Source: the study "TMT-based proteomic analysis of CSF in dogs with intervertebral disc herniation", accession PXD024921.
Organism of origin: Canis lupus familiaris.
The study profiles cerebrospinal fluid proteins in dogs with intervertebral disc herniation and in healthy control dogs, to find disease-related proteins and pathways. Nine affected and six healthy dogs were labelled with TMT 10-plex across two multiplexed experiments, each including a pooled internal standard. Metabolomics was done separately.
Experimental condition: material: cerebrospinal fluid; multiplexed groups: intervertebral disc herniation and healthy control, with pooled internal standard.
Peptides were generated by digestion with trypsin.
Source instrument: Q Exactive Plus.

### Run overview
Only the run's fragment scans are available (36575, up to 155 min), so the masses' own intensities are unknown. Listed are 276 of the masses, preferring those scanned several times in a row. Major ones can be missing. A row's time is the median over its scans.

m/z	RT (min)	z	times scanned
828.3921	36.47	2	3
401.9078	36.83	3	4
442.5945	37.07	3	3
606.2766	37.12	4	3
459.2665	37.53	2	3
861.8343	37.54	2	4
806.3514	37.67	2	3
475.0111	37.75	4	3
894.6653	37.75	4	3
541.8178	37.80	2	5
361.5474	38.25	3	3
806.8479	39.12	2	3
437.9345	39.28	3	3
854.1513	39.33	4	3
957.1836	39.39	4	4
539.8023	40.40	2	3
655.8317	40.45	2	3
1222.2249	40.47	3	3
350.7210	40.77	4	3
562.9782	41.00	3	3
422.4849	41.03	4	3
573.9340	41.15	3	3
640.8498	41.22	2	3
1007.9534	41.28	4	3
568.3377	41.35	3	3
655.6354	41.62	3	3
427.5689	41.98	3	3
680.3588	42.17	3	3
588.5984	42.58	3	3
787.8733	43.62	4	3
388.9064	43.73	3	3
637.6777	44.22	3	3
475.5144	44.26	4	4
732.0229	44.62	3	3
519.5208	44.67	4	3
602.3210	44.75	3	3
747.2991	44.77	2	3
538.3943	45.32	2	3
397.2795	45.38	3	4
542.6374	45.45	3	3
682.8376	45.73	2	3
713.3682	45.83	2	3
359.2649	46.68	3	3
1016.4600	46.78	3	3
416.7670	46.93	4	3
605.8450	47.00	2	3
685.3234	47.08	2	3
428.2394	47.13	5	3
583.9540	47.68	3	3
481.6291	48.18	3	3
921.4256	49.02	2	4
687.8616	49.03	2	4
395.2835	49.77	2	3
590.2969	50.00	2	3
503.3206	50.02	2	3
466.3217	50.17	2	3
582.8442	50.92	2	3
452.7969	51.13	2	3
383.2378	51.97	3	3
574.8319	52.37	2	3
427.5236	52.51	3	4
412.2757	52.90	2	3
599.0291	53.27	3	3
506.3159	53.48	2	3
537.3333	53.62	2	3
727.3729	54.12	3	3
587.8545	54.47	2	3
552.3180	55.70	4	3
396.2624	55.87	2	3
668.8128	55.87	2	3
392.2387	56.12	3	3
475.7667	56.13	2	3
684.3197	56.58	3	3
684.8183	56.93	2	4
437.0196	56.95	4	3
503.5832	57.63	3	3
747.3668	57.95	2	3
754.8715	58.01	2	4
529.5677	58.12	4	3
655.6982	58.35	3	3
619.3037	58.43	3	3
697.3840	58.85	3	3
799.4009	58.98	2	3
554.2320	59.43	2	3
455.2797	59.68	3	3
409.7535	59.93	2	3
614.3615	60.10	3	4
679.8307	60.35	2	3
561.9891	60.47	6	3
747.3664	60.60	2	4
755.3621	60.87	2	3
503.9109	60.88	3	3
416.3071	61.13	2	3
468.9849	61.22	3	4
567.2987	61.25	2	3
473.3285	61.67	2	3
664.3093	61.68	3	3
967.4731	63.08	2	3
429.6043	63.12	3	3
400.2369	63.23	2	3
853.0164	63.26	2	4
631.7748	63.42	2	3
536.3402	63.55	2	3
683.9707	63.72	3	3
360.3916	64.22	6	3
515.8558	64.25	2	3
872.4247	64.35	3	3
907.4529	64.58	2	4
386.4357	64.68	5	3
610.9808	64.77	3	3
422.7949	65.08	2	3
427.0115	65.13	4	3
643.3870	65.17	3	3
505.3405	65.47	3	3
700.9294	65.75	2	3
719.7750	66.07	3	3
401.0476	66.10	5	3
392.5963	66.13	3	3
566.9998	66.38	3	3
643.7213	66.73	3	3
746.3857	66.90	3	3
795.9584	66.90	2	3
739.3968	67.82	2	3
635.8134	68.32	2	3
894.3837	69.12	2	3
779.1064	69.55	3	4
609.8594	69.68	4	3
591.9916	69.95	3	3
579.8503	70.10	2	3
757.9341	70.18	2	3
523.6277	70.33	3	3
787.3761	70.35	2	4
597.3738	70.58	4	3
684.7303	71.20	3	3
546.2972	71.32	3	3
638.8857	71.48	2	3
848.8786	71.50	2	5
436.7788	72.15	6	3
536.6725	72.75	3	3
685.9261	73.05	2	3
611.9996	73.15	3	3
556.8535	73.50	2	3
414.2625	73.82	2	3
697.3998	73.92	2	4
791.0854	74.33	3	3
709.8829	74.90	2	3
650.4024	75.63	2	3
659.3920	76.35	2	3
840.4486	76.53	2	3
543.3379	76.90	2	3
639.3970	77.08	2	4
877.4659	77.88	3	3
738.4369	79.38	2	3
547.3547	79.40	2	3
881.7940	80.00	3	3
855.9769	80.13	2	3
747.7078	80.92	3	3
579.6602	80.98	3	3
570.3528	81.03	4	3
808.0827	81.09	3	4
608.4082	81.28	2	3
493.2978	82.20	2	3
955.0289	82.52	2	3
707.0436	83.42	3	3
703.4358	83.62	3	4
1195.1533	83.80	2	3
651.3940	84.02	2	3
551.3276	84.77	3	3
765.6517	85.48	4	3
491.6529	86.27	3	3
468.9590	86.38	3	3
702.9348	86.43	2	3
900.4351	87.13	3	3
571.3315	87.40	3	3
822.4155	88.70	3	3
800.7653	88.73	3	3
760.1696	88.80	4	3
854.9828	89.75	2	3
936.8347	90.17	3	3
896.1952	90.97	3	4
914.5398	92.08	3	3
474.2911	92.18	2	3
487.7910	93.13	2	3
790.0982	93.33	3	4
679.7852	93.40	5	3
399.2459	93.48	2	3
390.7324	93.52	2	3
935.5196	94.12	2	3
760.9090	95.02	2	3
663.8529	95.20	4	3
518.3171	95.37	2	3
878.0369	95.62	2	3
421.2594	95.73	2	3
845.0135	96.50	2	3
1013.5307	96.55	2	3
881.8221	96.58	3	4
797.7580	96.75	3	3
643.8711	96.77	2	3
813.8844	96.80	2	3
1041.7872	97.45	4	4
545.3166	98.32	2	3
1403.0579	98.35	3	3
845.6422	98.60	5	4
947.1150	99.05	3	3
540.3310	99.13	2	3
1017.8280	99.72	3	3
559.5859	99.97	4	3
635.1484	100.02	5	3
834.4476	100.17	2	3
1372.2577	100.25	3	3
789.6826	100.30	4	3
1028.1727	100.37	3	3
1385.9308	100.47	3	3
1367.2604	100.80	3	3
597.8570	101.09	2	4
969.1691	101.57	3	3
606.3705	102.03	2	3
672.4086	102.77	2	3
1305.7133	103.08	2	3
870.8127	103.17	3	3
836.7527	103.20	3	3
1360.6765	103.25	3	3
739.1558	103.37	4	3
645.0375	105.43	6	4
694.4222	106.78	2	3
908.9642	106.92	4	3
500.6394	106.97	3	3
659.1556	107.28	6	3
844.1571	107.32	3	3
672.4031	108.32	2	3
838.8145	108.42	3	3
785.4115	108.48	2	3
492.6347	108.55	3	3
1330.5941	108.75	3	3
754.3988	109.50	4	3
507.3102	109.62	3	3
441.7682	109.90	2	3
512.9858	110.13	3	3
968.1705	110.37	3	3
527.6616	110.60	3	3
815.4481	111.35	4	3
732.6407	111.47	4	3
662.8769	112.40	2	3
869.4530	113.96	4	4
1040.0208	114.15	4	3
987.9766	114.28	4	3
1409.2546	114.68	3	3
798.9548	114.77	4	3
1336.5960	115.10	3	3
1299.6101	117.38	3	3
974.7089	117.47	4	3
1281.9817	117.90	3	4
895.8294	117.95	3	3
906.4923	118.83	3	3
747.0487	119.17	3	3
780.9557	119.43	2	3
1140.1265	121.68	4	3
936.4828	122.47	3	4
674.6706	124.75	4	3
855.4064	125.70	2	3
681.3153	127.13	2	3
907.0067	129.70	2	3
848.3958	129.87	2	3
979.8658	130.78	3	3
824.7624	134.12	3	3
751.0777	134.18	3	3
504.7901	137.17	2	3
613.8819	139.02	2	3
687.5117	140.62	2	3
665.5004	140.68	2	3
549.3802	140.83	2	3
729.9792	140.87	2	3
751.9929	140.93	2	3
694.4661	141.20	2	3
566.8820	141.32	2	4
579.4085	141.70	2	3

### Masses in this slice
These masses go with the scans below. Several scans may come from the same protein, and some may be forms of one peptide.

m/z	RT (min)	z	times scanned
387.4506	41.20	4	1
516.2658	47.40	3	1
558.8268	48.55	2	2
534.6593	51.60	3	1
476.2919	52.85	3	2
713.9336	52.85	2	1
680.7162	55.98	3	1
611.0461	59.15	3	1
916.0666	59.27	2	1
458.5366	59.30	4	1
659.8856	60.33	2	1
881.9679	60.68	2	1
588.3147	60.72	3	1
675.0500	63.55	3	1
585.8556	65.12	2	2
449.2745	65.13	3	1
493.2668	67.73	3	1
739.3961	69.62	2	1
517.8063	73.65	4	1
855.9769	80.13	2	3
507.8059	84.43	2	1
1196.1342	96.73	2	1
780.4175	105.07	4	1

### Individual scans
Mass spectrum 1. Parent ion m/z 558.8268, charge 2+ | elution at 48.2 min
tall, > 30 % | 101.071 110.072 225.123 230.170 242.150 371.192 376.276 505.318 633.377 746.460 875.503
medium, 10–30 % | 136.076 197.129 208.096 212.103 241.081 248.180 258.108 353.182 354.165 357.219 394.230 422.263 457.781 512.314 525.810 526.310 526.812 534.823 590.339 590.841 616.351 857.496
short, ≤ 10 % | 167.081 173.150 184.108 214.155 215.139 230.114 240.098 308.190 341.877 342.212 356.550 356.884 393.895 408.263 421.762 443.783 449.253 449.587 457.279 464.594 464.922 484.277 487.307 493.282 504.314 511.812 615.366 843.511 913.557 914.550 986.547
First choice: LQELQEK[TMT6plex], 99%
Annotation: b2 = 242.150, y2 = 505.318, y1 = 376.276, y3 = 633.377, tag ion = 230.170, y5 = 875.503, b3 = 371.192, b2-NH3 = 225.123, y4 = 746.460, imm. Q = 101.071, y3-NH3 = 616.351, internal QE = 258.108, b3-NH3 = 354.165, y5-H2O = 857.496, b3-H2O = 353.182, internal QE-H2O = 240.098, y2-H2O = 487.307, y3-H2O = 615.366, y6-H2O^2 = 493.282, internal QE-CO = 230.114, a2 = 214.155, b4 = 484.277

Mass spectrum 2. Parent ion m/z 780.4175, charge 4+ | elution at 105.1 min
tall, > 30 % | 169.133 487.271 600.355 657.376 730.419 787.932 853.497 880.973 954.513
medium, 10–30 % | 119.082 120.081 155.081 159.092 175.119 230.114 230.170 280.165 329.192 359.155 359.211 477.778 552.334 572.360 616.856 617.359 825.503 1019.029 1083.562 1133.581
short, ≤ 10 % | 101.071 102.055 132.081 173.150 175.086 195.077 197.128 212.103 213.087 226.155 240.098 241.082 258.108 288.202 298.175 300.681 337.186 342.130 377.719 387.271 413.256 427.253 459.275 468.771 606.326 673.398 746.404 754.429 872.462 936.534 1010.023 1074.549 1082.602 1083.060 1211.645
First choice: [TMT6plex]-EQIGPVTQEFWDNLEK[TMT6plex]ETEVLR, 99%
Annotation: b4 = 657.376, b2 = 487.271, y12^2 = 880.973, y13^2 = 954.513, b6 = 853.497, b3 = 600.355, internal PV-CO = 169.133, y11^2 = 787.932, y10^2 = 730.419, internal TQ = 230.114, imm. W = 159.092, imm. F = 120.081, y14^2 = 1019.029, y1 = 175.119, tag ion = 230.170, a6 = 825.503, y5 = 617.359, y16^2 = 1133.581, y15^2 M+1 = 1083.562, y8^2 = 616.856, b1 = 359.211, a3 = 572.360, internal TQE = 359.155, y7^2 = 552.334, internal PVT-H2O = 280.165, internal GP = 155.081, internal QE = 258.108, imm. Q = 101.071, y15-NH3^2 = 1074.549, y3 = 387.271, y15^2 = 1083.060, y9^2 = 673.398, b9 = 1211.645, b7-H2O = 936.534, y14-H2O^2 = 1010.023, internal TQ-H2O = 212.103, a2 = 459.275, internal PVT = 298.175, internal PV = 197.128, y6 = 746.404, y12-NH3^2 = 872.462, y2 = 288.202, b5 = 754.429, b8 = 1082.602, imm. E = 102.055, internal QE-H2O = 240.098

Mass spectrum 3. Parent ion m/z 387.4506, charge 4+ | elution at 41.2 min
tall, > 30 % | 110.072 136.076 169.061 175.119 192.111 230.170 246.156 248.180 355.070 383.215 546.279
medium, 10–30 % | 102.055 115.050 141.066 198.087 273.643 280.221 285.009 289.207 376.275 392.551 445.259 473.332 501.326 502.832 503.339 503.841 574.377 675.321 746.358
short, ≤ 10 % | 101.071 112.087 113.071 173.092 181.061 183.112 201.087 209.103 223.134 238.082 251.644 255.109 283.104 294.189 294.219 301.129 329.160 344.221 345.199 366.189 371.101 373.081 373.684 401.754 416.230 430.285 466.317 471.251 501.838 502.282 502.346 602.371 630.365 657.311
First choice: [TMT6plex]-EGGGASLAEYHAR, 99%
Annotation: imm. H = 110.072, tag ion = 230.170, imm. Y = 136.076, y3 = 383.215, y4 = 546.279, y2 = 246.156, y3^2 = 192.111, y1 = 175.119, y5 = 675.321, imm. E = 102.055, y4^2 = 273.643, y6 = 746.358, a3 = 445.259, y6^2 = 373.684, y5-H2O^2 = 329.160, y3-NH3 = 366.189, b2 = 416.230, imm. R-NH3 = 112.087, y5-H2O = 657.311

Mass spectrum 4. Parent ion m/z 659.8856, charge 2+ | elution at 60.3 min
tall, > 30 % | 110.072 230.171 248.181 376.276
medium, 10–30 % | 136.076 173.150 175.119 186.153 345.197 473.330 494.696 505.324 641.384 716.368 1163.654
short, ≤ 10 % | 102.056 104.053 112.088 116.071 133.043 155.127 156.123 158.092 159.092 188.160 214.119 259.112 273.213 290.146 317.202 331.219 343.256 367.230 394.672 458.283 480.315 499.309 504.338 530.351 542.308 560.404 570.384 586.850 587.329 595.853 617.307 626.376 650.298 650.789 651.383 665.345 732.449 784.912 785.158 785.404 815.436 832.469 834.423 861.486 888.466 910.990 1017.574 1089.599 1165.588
First choice: [TMT6plex]-DLEEVK[TMT6plex]Q, 75%
Annotation: tag ion = 230.171, b1 = 345.197, b4 = 716.368, b6^2 = 586.850, b3 = 587.329, b5 = 815.436, y2 = 504.338, b2 = 458.283, a1 = 317.202, y4 = 732.449, imm. E = 102.056, y5 = 861.486

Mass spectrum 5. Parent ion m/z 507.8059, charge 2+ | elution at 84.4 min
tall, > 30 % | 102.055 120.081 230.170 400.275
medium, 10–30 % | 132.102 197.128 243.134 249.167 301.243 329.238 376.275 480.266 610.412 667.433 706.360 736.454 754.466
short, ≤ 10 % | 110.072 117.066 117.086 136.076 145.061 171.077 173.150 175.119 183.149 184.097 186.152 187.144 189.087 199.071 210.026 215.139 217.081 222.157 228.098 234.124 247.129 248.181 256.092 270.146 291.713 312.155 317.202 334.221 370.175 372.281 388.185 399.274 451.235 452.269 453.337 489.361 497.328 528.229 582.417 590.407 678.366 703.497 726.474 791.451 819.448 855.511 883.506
First choice: [TMT6plex]-VAPLGSEL, 99%
Annotation: b2 = 400.275, imm. E = 102.055, tag ion = 230.170, b1 = 329.238, b5 = 667.433, y2-H2O = 243.134, y1 = 132.102, b4 = 610.412, b6-H2O = 736.454, a1 = 301.243, b6 = 754.466, internal SE-H2O = 199.071, a4 = 582.417, internal SE = 217.081, a2 = 372.281, b3 = 497.328, a6 = 726.474, internal SE-CO = 189.087, b7 = 883.506, a7 = 855.511, internal GS = 145.061, internal GS-CO = 117.066

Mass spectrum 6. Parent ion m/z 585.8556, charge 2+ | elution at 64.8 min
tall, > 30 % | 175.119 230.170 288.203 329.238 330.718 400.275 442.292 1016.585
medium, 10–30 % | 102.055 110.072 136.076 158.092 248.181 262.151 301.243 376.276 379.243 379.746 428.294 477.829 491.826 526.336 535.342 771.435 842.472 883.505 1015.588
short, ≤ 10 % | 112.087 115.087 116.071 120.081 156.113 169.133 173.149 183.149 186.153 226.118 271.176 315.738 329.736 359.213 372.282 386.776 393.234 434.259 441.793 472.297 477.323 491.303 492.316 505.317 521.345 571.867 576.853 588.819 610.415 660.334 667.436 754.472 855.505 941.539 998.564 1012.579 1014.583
Compared with scan 5, the neutral mass is about 156.10 Da heavier. The peaks in common include that scan's b1, b2, b4, b5, b6 and b7. Moved by the same mass: that scan's y1 to 288.203 (y2 here).
First choice: [TMT6plex]-VAPLGSELR, 99%
Annotation: tag ion = 230.170, y1 = 175.119, y2 = 288.203, b1 = 329.238, b2 = 400.275, a1 = 301.243, y8 = 842.472, y7 = 771.435, b7 = 883.505, y1-NH3 = 158.092, imm. E = 102.055, y2-NH3 = 271.176, b5 = 667.436, b6 = 754.472, precursor-H2O^2 = 576.853, imm. R-NH3 = 112.087, b4 = 610.415, a2 = 372.282

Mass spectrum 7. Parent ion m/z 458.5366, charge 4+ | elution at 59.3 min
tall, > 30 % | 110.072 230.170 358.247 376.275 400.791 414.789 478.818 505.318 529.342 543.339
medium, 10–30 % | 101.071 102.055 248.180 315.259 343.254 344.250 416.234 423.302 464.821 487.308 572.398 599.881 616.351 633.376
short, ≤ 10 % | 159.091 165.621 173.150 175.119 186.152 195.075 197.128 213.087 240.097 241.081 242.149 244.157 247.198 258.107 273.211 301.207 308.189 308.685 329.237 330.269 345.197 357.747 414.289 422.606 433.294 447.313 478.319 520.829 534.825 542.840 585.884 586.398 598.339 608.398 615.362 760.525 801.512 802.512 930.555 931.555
Against scan 1, the neutral mass is about 714.48 Da heavier. Shared peaks include that scan's y1, y2 and y3.
First choice: [TMT6plex]-QK[TMT6plex]LQELQEK[TMT6plex], 99%
Annotation: b5^2 = 543.339, tag ion = 230.170, b4^2 = 478.818, y1 = 376.275, y2 = 505.318, b2^2 = 358.247, b3^2 = 414.789, y3-NH3 = 616.351, y3 = 633.376, imm. Q = 101.071, imm. E = 102.055, b6^2 = 599.881, y2-H2O = 487.308, y3-H2O^2 = 308.189, y2-H2O^2 = 244.157, y3-H2O = 615.362, b5-NH3^2 = 534.825, internal QE = 258.107, internal LQ = 242.149, internal QE-H2O = 240.097

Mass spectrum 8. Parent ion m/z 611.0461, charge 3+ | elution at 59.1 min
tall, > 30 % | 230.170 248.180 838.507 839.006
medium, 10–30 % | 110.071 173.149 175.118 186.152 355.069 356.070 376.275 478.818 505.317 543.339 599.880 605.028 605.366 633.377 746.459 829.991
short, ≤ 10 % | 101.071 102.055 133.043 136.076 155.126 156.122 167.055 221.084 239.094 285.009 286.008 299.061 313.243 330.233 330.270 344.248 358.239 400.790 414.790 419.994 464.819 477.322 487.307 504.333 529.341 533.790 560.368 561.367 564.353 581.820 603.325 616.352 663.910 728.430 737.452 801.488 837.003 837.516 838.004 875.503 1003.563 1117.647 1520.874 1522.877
The same neutral mass as scan 7, at another charge and at about the same time. Recurring here: that scan's b3^2, b4^2, b5^2, b6^2, y1, y2 and y3.
First choice: [TMT6plex]-QK[TMT6plex]LQELQEK[TMT6plex], 99%
Annotation: tag ion = 230.170, y1 = 376.275, b5^2 = 543.339, b4^2 = 478.818, precursor-NH3^3 = 605.366, y2 = 505.317, y3 = 633.377, y4 = 746.459, b6^2 = 599.880, b3^2 = 414.790, b7^2 = 663.910, y8^2 = 737.452, y5 = 875.503, b8^2 = 728.430, imm. Q = 101.071, y6 = 1003.563, a1 = 330.233, y3-NH3 = 616.352, y2-H2O = 487.307, imm. E = 102.055

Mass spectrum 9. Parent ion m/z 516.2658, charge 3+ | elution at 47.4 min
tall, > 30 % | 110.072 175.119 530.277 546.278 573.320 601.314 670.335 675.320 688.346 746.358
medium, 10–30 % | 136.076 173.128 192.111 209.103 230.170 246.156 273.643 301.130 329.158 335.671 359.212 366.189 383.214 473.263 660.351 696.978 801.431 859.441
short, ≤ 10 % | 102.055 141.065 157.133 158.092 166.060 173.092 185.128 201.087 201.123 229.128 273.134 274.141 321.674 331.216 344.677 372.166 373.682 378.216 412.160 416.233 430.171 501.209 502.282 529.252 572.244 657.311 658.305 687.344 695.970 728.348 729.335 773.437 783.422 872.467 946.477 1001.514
Same neutral mass as scan 3, at another charge, but 6 min later. Recurring here: scan 3's y2, y3, y3^2, y4, y4^2, y5, y6 and y6^2.
First choice: [TMT6plex]-EGGGASLAEYHAR, 99%
Annotation: b6 = 688.346, y6 = 746.358, b5 = 601.314, b4 = 530.277, y4 = 546.278, b6-H2O = 670.335, imm. H = 110.072, y5 = 675.320, y1 = 175.119, a5 = 573.320, y2 = 246.156, y3 = 383.214, imm. Y = 136.076, a6 = 660.351, tag ion = 230.170, internal SL-CO = 173.128, b7 = 801.431, internal YH = 301.130, y3^2 = 192.111, y3-NH3 = 366.189, y7 = 859.441, internal HA = 209.103, b1 = 359.212, y5-H2O^2 = 329.158, y4^2 = 273.643, imm. E = 102.055, y5-H2O = 657.311, y6^2 = 373.682, internal AEYH = 501.209, a4 = 502.282, internal EYH = 430.171, y6-NH3 = 729.335, a7 = 773.437, internal AE = 201.087, y4-NH3 = 529.252, internal AE-CO = 173.092, y1-NH3 = 158.092, internal EYH-H2O = 412.160, internal LA-CO = 157.133, b8 = 872.467, internal YH-CO = 273.134, b2 = 416.233, y8 = 946.477, internal SL = 201.123, b9 = 1001.514, internal LA = 185.128, b7-H2O = 783.422, internal YHA = 372.166, y6-H2O = 728.348, a1 = 331.216, y2-NH3 = 229.128

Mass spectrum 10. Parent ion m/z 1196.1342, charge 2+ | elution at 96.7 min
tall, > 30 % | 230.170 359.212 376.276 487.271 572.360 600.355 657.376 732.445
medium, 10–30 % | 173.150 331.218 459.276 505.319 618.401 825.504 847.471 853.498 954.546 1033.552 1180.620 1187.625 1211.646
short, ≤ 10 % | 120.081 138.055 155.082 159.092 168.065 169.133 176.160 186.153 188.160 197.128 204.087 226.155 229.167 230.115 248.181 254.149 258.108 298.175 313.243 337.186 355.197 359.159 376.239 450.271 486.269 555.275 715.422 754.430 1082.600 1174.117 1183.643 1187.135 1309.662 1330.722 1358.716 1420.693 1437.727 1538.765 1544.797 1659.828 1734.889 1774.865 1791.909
Relative to scan 2, the neutral mass is about 727.39 Da lighter. Shared peaks include that scan's b1, b2, b3, b4, b5, b6, b8 and b9.
First choice: [TMT6plex]-EQIGPVTQEFWDNLEK[TMT6plex], 95%
Annotation: b2 = 487.271, tag ion = 230.170, b1 = 359.212, y1 = 376.276, b3 = 600.355, y4 = 732.445, b4 = 657.376, a3 = 572.360, y2 = 505.319, precursor-NH3^2 = 1187.625, a2 = 459.276, b6 = 853.498, a1 = 331.218, y5 = 847.471, y6 = 1033.552, a6 = 825.504, y7 = 1180.620, b9 = 1211.646, y3 = 618.401, b7 = 954.546, y13 = 1791.909, y10 = 1538.765, precursor-H2O^2 = 1187.135, y8 = 1309.662, imm. W = 159.092, b8 = 1082.600, b12 = 1659.828, b10 = 1358.716, internal PV-CO = 169.133, internal TQ = 230.115, y4-NH3 = 715.422, b5 = 754.430, y12 = 1734.889, y9 = 1437.727, imm. F = 120.081, internal GP = 155.082, internal PV = 197.128, internal QE = 258.108, y9-NH3 = 1420.693, a10 = 1330.722, internal GPV = 254.149, internal PVTQE = 555.275, b11 = 1544.797, internal GPVT = 355.197, internal PVT = 298.175

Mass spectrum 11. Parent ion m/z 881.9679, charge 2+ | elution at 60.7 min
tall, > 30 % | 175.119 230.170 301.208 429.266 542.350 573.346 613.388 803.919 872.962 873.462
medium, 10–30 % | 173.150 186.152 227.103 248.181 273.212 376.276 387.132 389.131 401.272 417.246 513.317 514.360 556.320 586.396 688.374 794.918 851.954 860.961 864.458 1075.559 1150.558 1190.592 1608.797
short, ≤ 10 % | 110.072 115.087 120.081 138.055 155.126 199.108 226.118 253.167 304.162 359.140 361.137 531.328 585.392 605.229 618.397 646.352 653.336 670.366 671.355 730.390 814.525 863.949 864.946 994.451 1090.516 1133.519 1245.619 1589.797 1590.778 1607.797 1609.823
First choice: [TMT6plex]-AQLAPYSDDLRER, 99%
Annotation: precursor-NH3^2 = 873.462, tag ion = 230.170, b2 = 429.266, b4 = 613.388, precursor-H2O^2 = 872.962, b3 = 542.350, y4 = 573.346, b1 = 301.208, y1 = 175.119, y5 = 688.374, a1 = 273.212, a3 = 514.360, b9 = 1190.592, b8 = 1075.559, y4-NH3 = 556.320, a2 = 401.272, y9 = 1150.558, b12^2 = 794.918, y9-NH3 = 1133.519, y2 = 304.162, b11^2 = 730.390, y5-H2O = 670.366, a4 = 585.392

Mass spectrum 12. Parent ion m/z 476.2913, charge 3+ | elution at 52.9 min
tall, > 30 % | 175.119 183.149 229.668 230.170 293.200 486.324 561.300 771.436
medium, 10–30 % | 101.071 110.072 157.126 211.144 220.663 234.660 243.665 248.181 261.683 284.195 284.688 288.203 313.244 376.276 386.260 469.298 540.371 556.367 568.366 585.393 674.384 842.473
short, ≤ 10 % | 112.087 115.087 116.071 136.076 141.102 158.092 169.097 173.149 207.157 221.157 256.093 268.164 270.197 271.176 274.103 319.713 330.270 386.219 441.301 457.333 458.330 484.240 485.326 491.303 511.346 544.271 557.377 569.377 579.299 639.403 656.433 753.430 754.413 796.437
Against scan 6, this peptide measures about 256.16 Da heavier. The peaks in common include that scan's y1, y2, y7 and y8. Shifted by that mass: scan 6's b1 to 585.393 (b3 here), b2 to 656.433 (b4 here).
First choice: QK[TMT6plex]VAPLGSELR, 99%
Annotation: y7 = 771.436, b2 = 486.324, tag ion = 230.170, y5 = 561.300, b3^2 = 293.200, y1 = 175.119, internal PL-CO = 183.149, y6 = 674.384, b2-NH3 = 469.298, y2 = 288.203, b2-H2O^2 = 234.660, b2^2 = 243.665, a1 = 101.071, b3-H2O^2 = 284.195, b3-NH3 = 568.366, y8 = 842.473, b3-NH3^2 = 284.688, internal PL = 211.144, b3 = 585.393, b4 = 656.433, y1-NH3 = 158.092, y7-NH3 = 754.413, y7^2 = 386.219, b4-NH3 = 639.403, y2-NH3 = 271.176, internal GSE = 274.103, internal VAP = 268.164, internal AP-CO = 141.102, y7-H2O = 753.430, b4-H2O^2 = 319.713, a2 = 458.330, y5-NH3 = 544.271, internal GSE-H2O = 256.093, internal PLGSE = 484.240, imm. R-NH3 = 112.087, internal K[TMT6plex]V = 457.333, internal AP = 169.097

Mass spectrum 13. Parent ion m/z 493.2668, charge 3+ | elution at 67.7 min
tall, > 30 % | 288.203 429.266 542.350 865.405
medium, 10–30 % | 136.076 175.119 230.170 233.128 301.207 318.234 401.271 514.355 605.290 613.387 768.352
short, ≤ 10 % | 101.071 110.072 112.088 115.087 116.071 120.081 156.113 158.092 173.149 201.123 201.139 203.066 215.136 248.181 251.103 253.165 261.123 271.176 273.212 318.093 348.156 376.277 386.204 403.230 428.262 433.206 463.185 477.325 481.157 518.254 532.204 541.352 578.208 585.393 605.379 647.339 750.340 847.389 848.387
Compared with scan 11, this peptide measures about 285.14 Da lighter. The peaks in common include scan 11's b1, b2, b3, b4 and y1. Shifted by that mass: that scan's y4 to 288.203 (y2 here), y5 to 403.230 (y3 here), y9 to 865.405 (y7 here).
First choice: [TMT6plex]-AQLAPYSDDLR, 99%
Annotation: b2 = 429.266, y2 = 288.203, b3 = 542.350, y7 = 865.405, b1 = 301.207, y1 = 175.119, internal PY-CO = 233.128, b4 = 613.387, a3 = 514.355, y5 = 605.290, y6 = 768.352, a2 = 401.271, imm. Y = 136.076, tag ion = 230.170, y3 = 403.230, internal SDD = 318.093, a1 = 273.212, y1-NH3 = 158.092, internal PY = 261.123, y2-NH3 = 271.176, a4 = 585.393, internal PYSDD = 578.208, y7^2 = 433.206, internal PYSD = 463.185, y4 = 518.254, internal SD = 203.066, internal YSDD = 481.157, internal YS = 251.103, imm. R-NH3 = 112.088, internal PYS = 348.156, y7-H2O = 847.389, y3-NH3 = 386.204, y6-H2O = 750.340, imm. Q = 101.071

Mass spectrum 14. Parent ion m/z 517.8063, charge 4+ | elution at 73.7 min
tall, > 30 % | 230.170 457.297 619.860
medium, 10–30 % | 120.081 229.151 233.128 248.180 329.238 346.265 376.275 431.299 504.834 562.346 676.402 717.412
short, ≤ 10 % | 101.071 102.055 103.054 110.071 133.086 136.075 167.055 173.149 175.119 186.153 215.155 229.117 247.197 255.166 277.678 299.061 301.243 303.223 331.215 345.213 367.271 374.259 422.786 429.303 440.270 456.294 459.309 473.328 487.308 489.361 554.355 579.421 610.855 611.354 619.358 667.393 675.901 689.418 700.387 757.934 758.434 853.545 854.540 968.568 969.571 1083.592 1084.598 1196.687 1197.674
First choice: [TMT6plex]-VQPYLDDFQK[TMT6plex]K[TMT6plex], 99%
Annotation: b2 = 457.297, tag ion = 230.170, y6^2 = 619.860, y7^2 = 676.402, imm. F = 120.081, b1 = 329.238, y4^2 = 504.834, y1 = 376.275, y5^2 = 562.346, b4 = 717.412, y3^2 = 431.299, imm. Y = 136.075, a4 = 689.418, a1 = 301.243, y2^2 = 367.271, a2 = 429.303, imm. Q = 101.071, b2-NH3 = 440.270, b3 = 554.355, y6-H2O^2 M+1 = 611.354, y8^2 M+1 = 758.434, y8^2 = 757.934, y7-H2O^2 = 667.393, y3-NH3^2 = 422.786, y6-H2O^2 = 610.855, b4-NH3 = 700.387, internal LD = 229.117

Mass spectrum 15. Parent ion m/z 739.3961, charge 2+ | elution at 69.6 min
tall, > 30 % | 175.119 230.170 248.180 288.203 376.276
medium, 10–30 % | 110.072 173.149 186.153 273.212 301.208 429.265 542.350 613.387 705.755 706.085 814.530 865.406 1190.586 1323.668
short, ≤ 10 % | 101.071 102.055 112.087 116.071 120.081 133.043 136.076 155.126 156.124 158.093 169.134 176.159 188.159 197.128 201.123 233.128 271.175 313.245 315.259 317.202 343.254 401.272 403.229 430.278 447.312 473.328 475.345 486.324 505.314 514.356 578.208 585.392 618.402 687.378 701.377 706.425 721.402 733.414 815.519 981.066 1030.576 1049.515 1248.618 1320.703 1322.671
The same neutral mass as scan 13, in a different charge state, but 2 min later. The peaks in common include that scan's b1, b2, b3, b4, y1, y2, y3 and y7.
First choice: [TMT6plex]-AQLAPYSDDLR, 99%
Annotation: tag ion = 230.170, y2 = 288.203, y1 = 175.119, b4 = 613.387, b2 = 429.265, b3 = 542.350, b1 = 301.208, b9 = 1190.586, a1 = 273.212, y7 = 865.406, imm. Y = 136.076, y3 = 403.229, y1-NH3 = 158.093, a3 = 514.356, internal PYSDD = 578.208, a4 = 585.392, y2-NH3 = 271.175, a2 = 401.272, imm. R-NH3 = 112.087, imm. Q = 101.071

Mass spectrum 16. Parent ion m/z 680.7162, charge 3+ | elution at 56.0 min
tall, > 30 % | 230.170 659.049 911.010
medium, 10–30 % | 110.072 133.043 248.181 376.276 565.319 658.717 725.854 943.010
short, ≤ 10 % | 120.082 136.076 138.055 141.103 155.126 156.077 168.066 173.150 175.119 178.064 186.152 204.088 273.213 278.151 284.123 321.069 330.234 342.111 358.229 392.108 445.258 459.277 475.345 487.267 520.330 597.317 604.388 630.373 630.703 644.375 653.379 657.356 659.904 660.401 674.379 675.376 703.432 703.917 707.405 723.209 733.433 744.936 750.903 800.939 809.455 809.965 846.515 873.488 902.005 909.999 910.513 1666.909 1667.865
First choice: [TMT6plex]-QEM[Oxidation]SK[TMT6plex]DLEEVK[TMT6plex] with an M+1 precursor, 90%
Annotation: precursor-CH4SO^3 = 659.049, tag ion = 230.170, y1 = 376.276, y5 = 846.515, b1 = 358.229, y2 = 475.345, a2 = 459.277, b2 = 487.267, y7^2 M+1 = 660.401, precursor-H2O^3 = 674.379, b6^2 = 597.317, y3 = 604.388, a1 = 330.234, y7^2 = 659.904, y4 = 733.433

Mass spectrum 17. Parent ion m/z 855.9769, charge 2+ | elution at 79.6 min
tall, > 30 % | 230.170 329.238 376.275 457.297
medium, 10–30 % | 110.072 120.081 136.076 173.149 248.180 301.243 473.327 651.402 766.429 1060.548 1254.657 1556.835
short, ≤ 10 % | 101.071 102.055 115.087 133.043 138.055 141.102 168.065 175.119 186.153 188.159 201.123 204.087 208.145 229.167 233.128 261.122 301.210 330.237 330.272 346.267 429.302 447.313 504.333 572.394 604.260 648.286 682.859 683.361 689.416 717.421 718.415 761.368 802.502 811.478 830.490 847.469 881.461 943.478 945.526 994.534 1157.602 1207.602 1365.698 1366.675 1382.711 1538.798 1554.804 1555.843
Relative to scan 14, the neutral mass is about 357.26 Da lighter. The peaks in common include scan 14's b1, b2 and y1.
First choice: [TMT6plex]-VQPYLDDFQK[TMT6plex], 99%
Annotation: tag ion = 230.170, b1 = 329.238, b2 = 457.297, y1 = 376.275, y3 = 651.402, a1 = 301.243, y8 = 1254.657, imm. Y = 136.076, y4 = 766.429, b7 = 1060.548, imm. F = 120.081, b6 = 945.526, y2 = 504.333, a2 = 429.302, y5 = 881.461, y9-NH3 = 1365.698, y6 = 994.534, precursor-NH3^2 = 847.469, internal PY = 261.122, internal PY-CO = 233.128, y7 = 1157.602, imm. Q = 101.071, b5 = 830.490, y9-H2O^2 M+1 = 683.361, y9 = 1382.711, y9-H2O^2 = 682.859, a5 = 802.502, internal PYLDD = 604.260

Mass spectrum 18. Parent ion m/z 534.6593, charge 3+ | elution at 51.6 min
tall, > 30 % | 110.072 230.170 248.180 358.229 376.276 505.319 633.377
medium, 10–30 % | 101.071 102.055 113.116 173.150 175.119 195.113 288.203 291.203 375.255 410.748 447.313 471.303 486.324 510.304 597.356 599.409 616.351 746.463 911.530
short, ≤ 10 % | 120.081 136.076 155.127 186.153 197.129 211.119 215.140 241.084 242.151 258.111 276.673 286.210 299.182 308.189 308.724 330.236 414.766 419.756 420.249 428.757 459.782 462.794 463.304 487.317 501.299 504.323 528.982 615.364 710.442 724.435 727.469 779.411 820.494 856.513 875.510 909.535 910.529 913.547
Relative to scan 8, this peptide measures about 229.16 Da lighter. Recurring here: that scan's y1, y2, y3, y4 and y5. Moved by the same mass, divided by the ion's charge: that scan's b5^2 to 428.757.
First choice: QK[TMT6plex]LQELQEK[TMT6plex], 98%
Annotation: tag ion = 230.170, y1 = 376.276, y2 = 505.319, y3 = 633.377, b3-H2O^2 = 291.203, y3-NH3 = 616.351, b2 = 486.324, a1 = 101.071, y4 = 746.463, b3 = 599.409, imm. E = 102.055, y3-H2O^2 = 308.189, y3-H2O = 615.364, b5^2 = 428.757, b5 = 856.513, precursor-NH3^3 = 528.982, b4-NH3 = 710.442, b4 = 727.469, y5 = 875.510, b5-H2O^2 = 419.756, b5-NH3^2 = 420.249

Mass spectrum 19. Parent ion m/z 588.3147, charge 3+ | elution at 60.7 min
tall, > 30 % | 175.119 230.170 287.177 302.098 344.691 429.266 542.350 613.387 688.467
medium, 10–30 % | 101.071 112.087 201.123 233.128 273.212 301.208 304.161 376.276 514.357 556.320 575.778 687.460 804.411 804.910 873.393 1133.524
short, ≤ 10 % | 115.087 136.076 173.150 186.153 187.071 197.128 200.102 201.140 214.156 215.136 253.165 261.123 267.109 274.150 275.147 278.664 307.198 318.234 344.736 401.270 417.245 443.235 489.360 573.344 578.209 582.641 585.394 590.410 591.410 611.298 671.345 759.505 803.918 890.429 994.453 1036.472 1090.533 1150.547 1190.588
The same neutral mass as scan 11, in a different charge state and at about the same time. The peaks in common include scan 11's b2, b3, b4, b9, y1, y2, y4 and y9.
First choice: [TMT6plex]-AQLAPYSDDLRER, 99%
Annotation: y4^2 = 287.177, b2 = 429.266, b3 = 542.350, b4 = 613.387, tag ion = 230.170, y1 = 175.119, y5^2 = 344.691, b1 = 301.208, y9^2 = 575.778, internal PY-CO = 233.128, y9-NH3 = 1133.524, a3 = 514.357, imm. R-NH3 = 112.087, imm. Q = 101.071, y4-NH3 = 556.320, y2 = 304.161, a1 = 273.212, y8-NH3 = 1036.472, b9 = 1190.588, y9 = 1150.547, y3-NH3 = 443.235, y4 = 573.344, a2 = 401.270, internal PY = 261.123, imm. Y = 136.076, y10^2 = 611.298, y5-NH3 = 671.345, a4 = 585.394, y7 = 890.429, precursor-NH3^3 = 582.641, internal PYSDD = 578.209, y4-NH3^2 = 278.664

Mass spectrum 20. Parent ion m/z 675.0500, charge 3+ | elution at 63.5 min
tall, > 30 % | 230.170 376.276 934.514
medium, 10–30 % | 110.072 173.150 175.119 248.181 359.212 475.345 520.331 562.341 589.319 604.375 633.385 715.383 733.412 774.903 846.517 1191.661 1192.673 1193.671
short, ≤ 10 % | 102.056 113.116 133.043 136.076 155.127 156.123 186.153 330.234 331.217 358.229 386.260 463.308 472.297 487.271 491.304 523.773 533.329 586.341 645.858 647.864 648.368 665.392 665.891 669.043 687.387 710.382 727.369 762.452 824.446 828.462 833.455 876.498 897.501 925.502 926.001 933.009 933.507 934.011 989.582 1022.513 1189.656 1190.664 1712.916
First choice: [TMT6plex]-QEMSK[TMT6plex]DLEEVK[TMT6plex], 99%
Annotation: tag ion = 230.170, y1 = 376.276, b6^2 = 589.319, b9^2 = 774.903, y5 = 846.517, y2 = 475.345, b1 = 358.229, b2 = 487.271, b8^2 = 710.382, y10^2 = 833.455, precursor-H2O^3 = 669.043, imm. E = 102.056, a1 = 330.234, b7^2 = 645.858, b10^2 = 824.446
Probably mixed in: [TMT6plex]-ELNELGSK[TMT6plex] (2+, m/z 674.40): y2 = 463.308, b2 = 472.297, y3 = 520.331, b3 = 586.341, b4 = 715.383, y5 = 762.452, b5 = 828.462, y6 = 876.498, y7 = 989.582

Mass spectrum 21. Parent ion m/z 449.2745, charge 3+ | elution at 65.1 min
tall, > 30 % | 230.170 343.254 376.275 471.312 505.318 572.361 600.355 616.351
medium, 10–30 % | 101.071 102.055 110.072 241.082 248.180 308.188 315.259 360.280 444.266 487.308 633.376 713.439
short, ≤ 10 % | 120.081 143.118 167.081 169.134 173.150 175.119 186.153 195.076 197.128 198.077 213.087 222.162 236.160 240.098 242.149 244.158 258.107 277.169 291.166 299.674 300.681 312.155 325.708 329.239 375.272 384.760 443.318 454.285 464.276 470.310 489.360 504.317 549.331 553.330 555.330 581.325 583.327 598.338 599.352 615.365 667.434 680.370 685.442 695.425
Against scan 1, this peptide measures about 229.16 Da heavier. Recurring here: scan 1's y1, y2 and y3. Moved by the same mass: scan 1's b2 to 471.312, b3 to 600.355, b4 to 713.439.
First choice: [TMT6plex]-LQELQEK[TMT6plex], 99%
Annotation: b3 = 600.355, b2 = 471.312, y2 = 505.318, y1 = 376.275, tag ion = 230.170, b1 = 343.254, a3 = 572.361, y3-NH3 = 616.351, y3 = 633.376, imm. E = 102.055, imm. Q = 101.071, y2-H2O = 487.308, b4 = 713.439, a1 = 315.259, y3-H2O^2 = 308.188, a2 = 443.318, b3-NH3 = 583.327, y2-H2O^2 = 244.158, a4 = 685.442, y3-H2O = 615.365, b2-NH3 = 454.285, internal QE = 258.107, internal QE-H2O = 240.098, internal LQ = 242.149, b4-H2O = 695.425

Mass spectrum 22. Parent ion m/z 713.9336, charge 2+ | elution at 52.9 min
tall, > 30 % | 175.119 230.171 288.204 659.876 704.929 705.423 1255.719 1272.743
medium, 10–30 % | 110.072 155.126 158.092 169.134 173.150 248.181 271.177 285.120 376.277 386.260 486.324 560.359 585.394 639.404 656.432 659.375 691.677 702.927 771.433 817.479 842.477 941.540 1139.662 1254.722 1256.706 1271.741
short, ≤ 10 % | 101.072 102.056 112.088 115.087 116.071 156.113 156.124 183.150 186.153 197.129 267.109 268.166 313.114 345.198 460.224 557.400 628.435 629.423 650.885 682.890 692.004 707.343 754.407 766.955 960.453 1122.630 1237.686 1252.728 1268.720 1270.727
The same neutral mass as scan 12, at another charge and at about the same time. Recurring here: scan 12's b2, b3, b4, y1, y2, y7 and y8.
First choice: QK[TMT6plex]VAPLGSELR, 99%
Annotation: precursor-NH3^2 = 705.423, tag ion = 230.171, y2 = 288.204, y1 = 175.119, precursor-H2O^2 = 704.929, b4 = 656.432, b2 = 486.324, b3 = 585.394, y7 = 771.433, y9 = 941.540, y8 = 842.477, b9 = 1139.662, y2-NH3 = 271.177, y1-NH3 = 158.092, b4-NH3 = 639.404, imm. R-NH3 = 112.088, a1 = 101.072, b9-NH3 = 1122.630, a4 = 628.435, imm. E = 102.056, y7-NH3 = 754.407, a3 = 557.400, internal VAP = 268.166

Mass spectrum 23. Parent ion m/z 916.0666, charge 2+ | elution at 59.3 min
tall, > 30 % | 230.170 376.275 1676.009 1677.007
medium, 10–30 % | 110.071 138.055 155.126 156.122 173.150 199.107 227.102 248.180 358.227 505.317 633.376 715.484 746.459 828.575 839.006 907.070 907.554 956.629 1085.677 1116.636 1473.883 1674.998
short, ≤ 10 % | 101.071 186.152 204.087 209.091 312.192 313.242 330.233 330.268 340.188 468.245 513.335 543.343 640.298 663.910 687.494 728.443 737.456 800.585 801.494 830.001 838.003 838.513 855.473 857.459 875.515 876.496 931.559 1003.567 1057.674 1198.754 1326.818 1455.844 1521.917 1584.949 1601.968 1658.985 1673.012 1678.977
Same neutral mass as scan 7, at another charge and at about the same time. Recurring here: scan 7's b5^2, y1, y2 and y3.
First choice: [TMT6plex]-QK[TMT6plex]LQELQEK[TMT6plex], 99%
Annotation: tag ion = 230.170, y1 = 376.275, b2 = 715.484, precursor-NH3^2 = 907.554, y2 = 505.317, b5 = 1085.677, y7 = 1116.636, y4 = 746.459, y3 = 633.376, y8 = 1473.883, b1 = 358.227, b3 = 828.575, b4 = 956.629, precursor-H2O^2 = 907.070, b6 = 1198.754, b8 = 1455.844, b7 = 1326.818, y5 = 875.515, a1 = 330.233, a2 = 687.494, y8^2 = 737.456, y6 = 1003.567, b8^2 = 728.443, a5 = 1057.674, a3 = 800.585, b7^2 = 663.910, imm. Q = 101.071, b5^2 = 543.343

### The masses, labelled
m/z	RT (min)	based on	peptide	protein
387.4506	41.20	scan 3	[TMT6plex]-EGGGASLAEYHAR	APOA1
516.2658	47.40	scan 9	[TMT6plex]-EGGGASLAEYHAR	APOA1
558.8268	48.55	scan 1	LQELQEK[TMT6plex]	APOA1
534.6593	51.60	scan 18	QK[TMT6plex]LQELQEK[TMT6plex]	APOA1
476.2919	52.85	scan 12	QK[TMT6plex]VAPLGSELR	APOA1
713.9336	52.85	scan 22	QK[TMT6plex]VAPLGSELR	APOA1
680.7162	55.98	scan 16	[TMT6plex]-QEM[Oxidation]SK[TMT6plex]DLEEVK[TMT6plex] with an M+1 precursor	APOA1
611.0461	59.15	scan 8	[TMT6plex]-QK[TMT6plex]LQELQEK[TMT6plex]	APOA1
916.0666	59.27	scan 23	[TMT6plex]-QK[TMT6plex]LQELQEK[TMT6plex]	APOA1
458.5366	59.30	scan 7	[TMT6plex]-QK[TMT6plex]LQELQEK[TMT6plex]	APOA1
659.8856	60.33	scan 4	[TMT6plex]-DLEEVK[TMT6plex]Q (uncertain)	APOA1, if the peptide is right
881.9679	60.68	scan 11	[TMT6plex]-AQLAPYSDDLRER	APOA1
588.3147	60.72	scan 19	[TMT6plex]-AQLAPYSDDLRER	APOA1
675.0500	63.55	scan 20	[TMT6plex]-QEMSK[TMT6plex]DLEEVK[TMT6plex]	APOA1
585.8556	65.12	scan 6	[TMT6plex]-VAPLGSELR	APOA1
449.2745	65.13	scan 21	[TMT6plex]-LQELQEK[TMT6plex]	APOA1
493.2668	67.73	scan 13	[TMT6plex]-AQLAPYSDDLR	APOA1
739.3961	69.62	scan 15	[TMT6plex]-AQLAPYSDDLR	APOA1
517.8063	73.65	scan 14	[TMT6plex]-VQPYLDDFQK[TMT6plex]K[TMT6plex]	APOA1
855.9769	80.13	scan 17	[TMT6plex]-VQPYLDDFQK[TMT6plex]	APOA1
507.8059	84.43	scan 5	[TMT6plex]-VAPLGSEL	APOA1
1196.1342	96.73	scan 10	[TMT6plex]-EQIGPVTQEFWDNLEK[TMT6plex]	APOA1
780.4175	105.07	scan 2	[TMT6plex]-EQIGPVTQEFWDNLEK[TMT6plex]ETEVLR	APOA1

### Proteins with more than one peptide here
- Scans 1, 2, 3, 5, 6, 7, 8, 9, 10, 11, 12, 13, 14, 15, 16, 17, 18, 19, 20, 21, 22 and 23: 13 peptides of Apolipoprotein A-I (APOA1, P02648). These scans cover residues 85-117, 120-130, 140-150, 155-163, 184-196 and 206-218 of its 266 residues. Scan 4 may belong here too.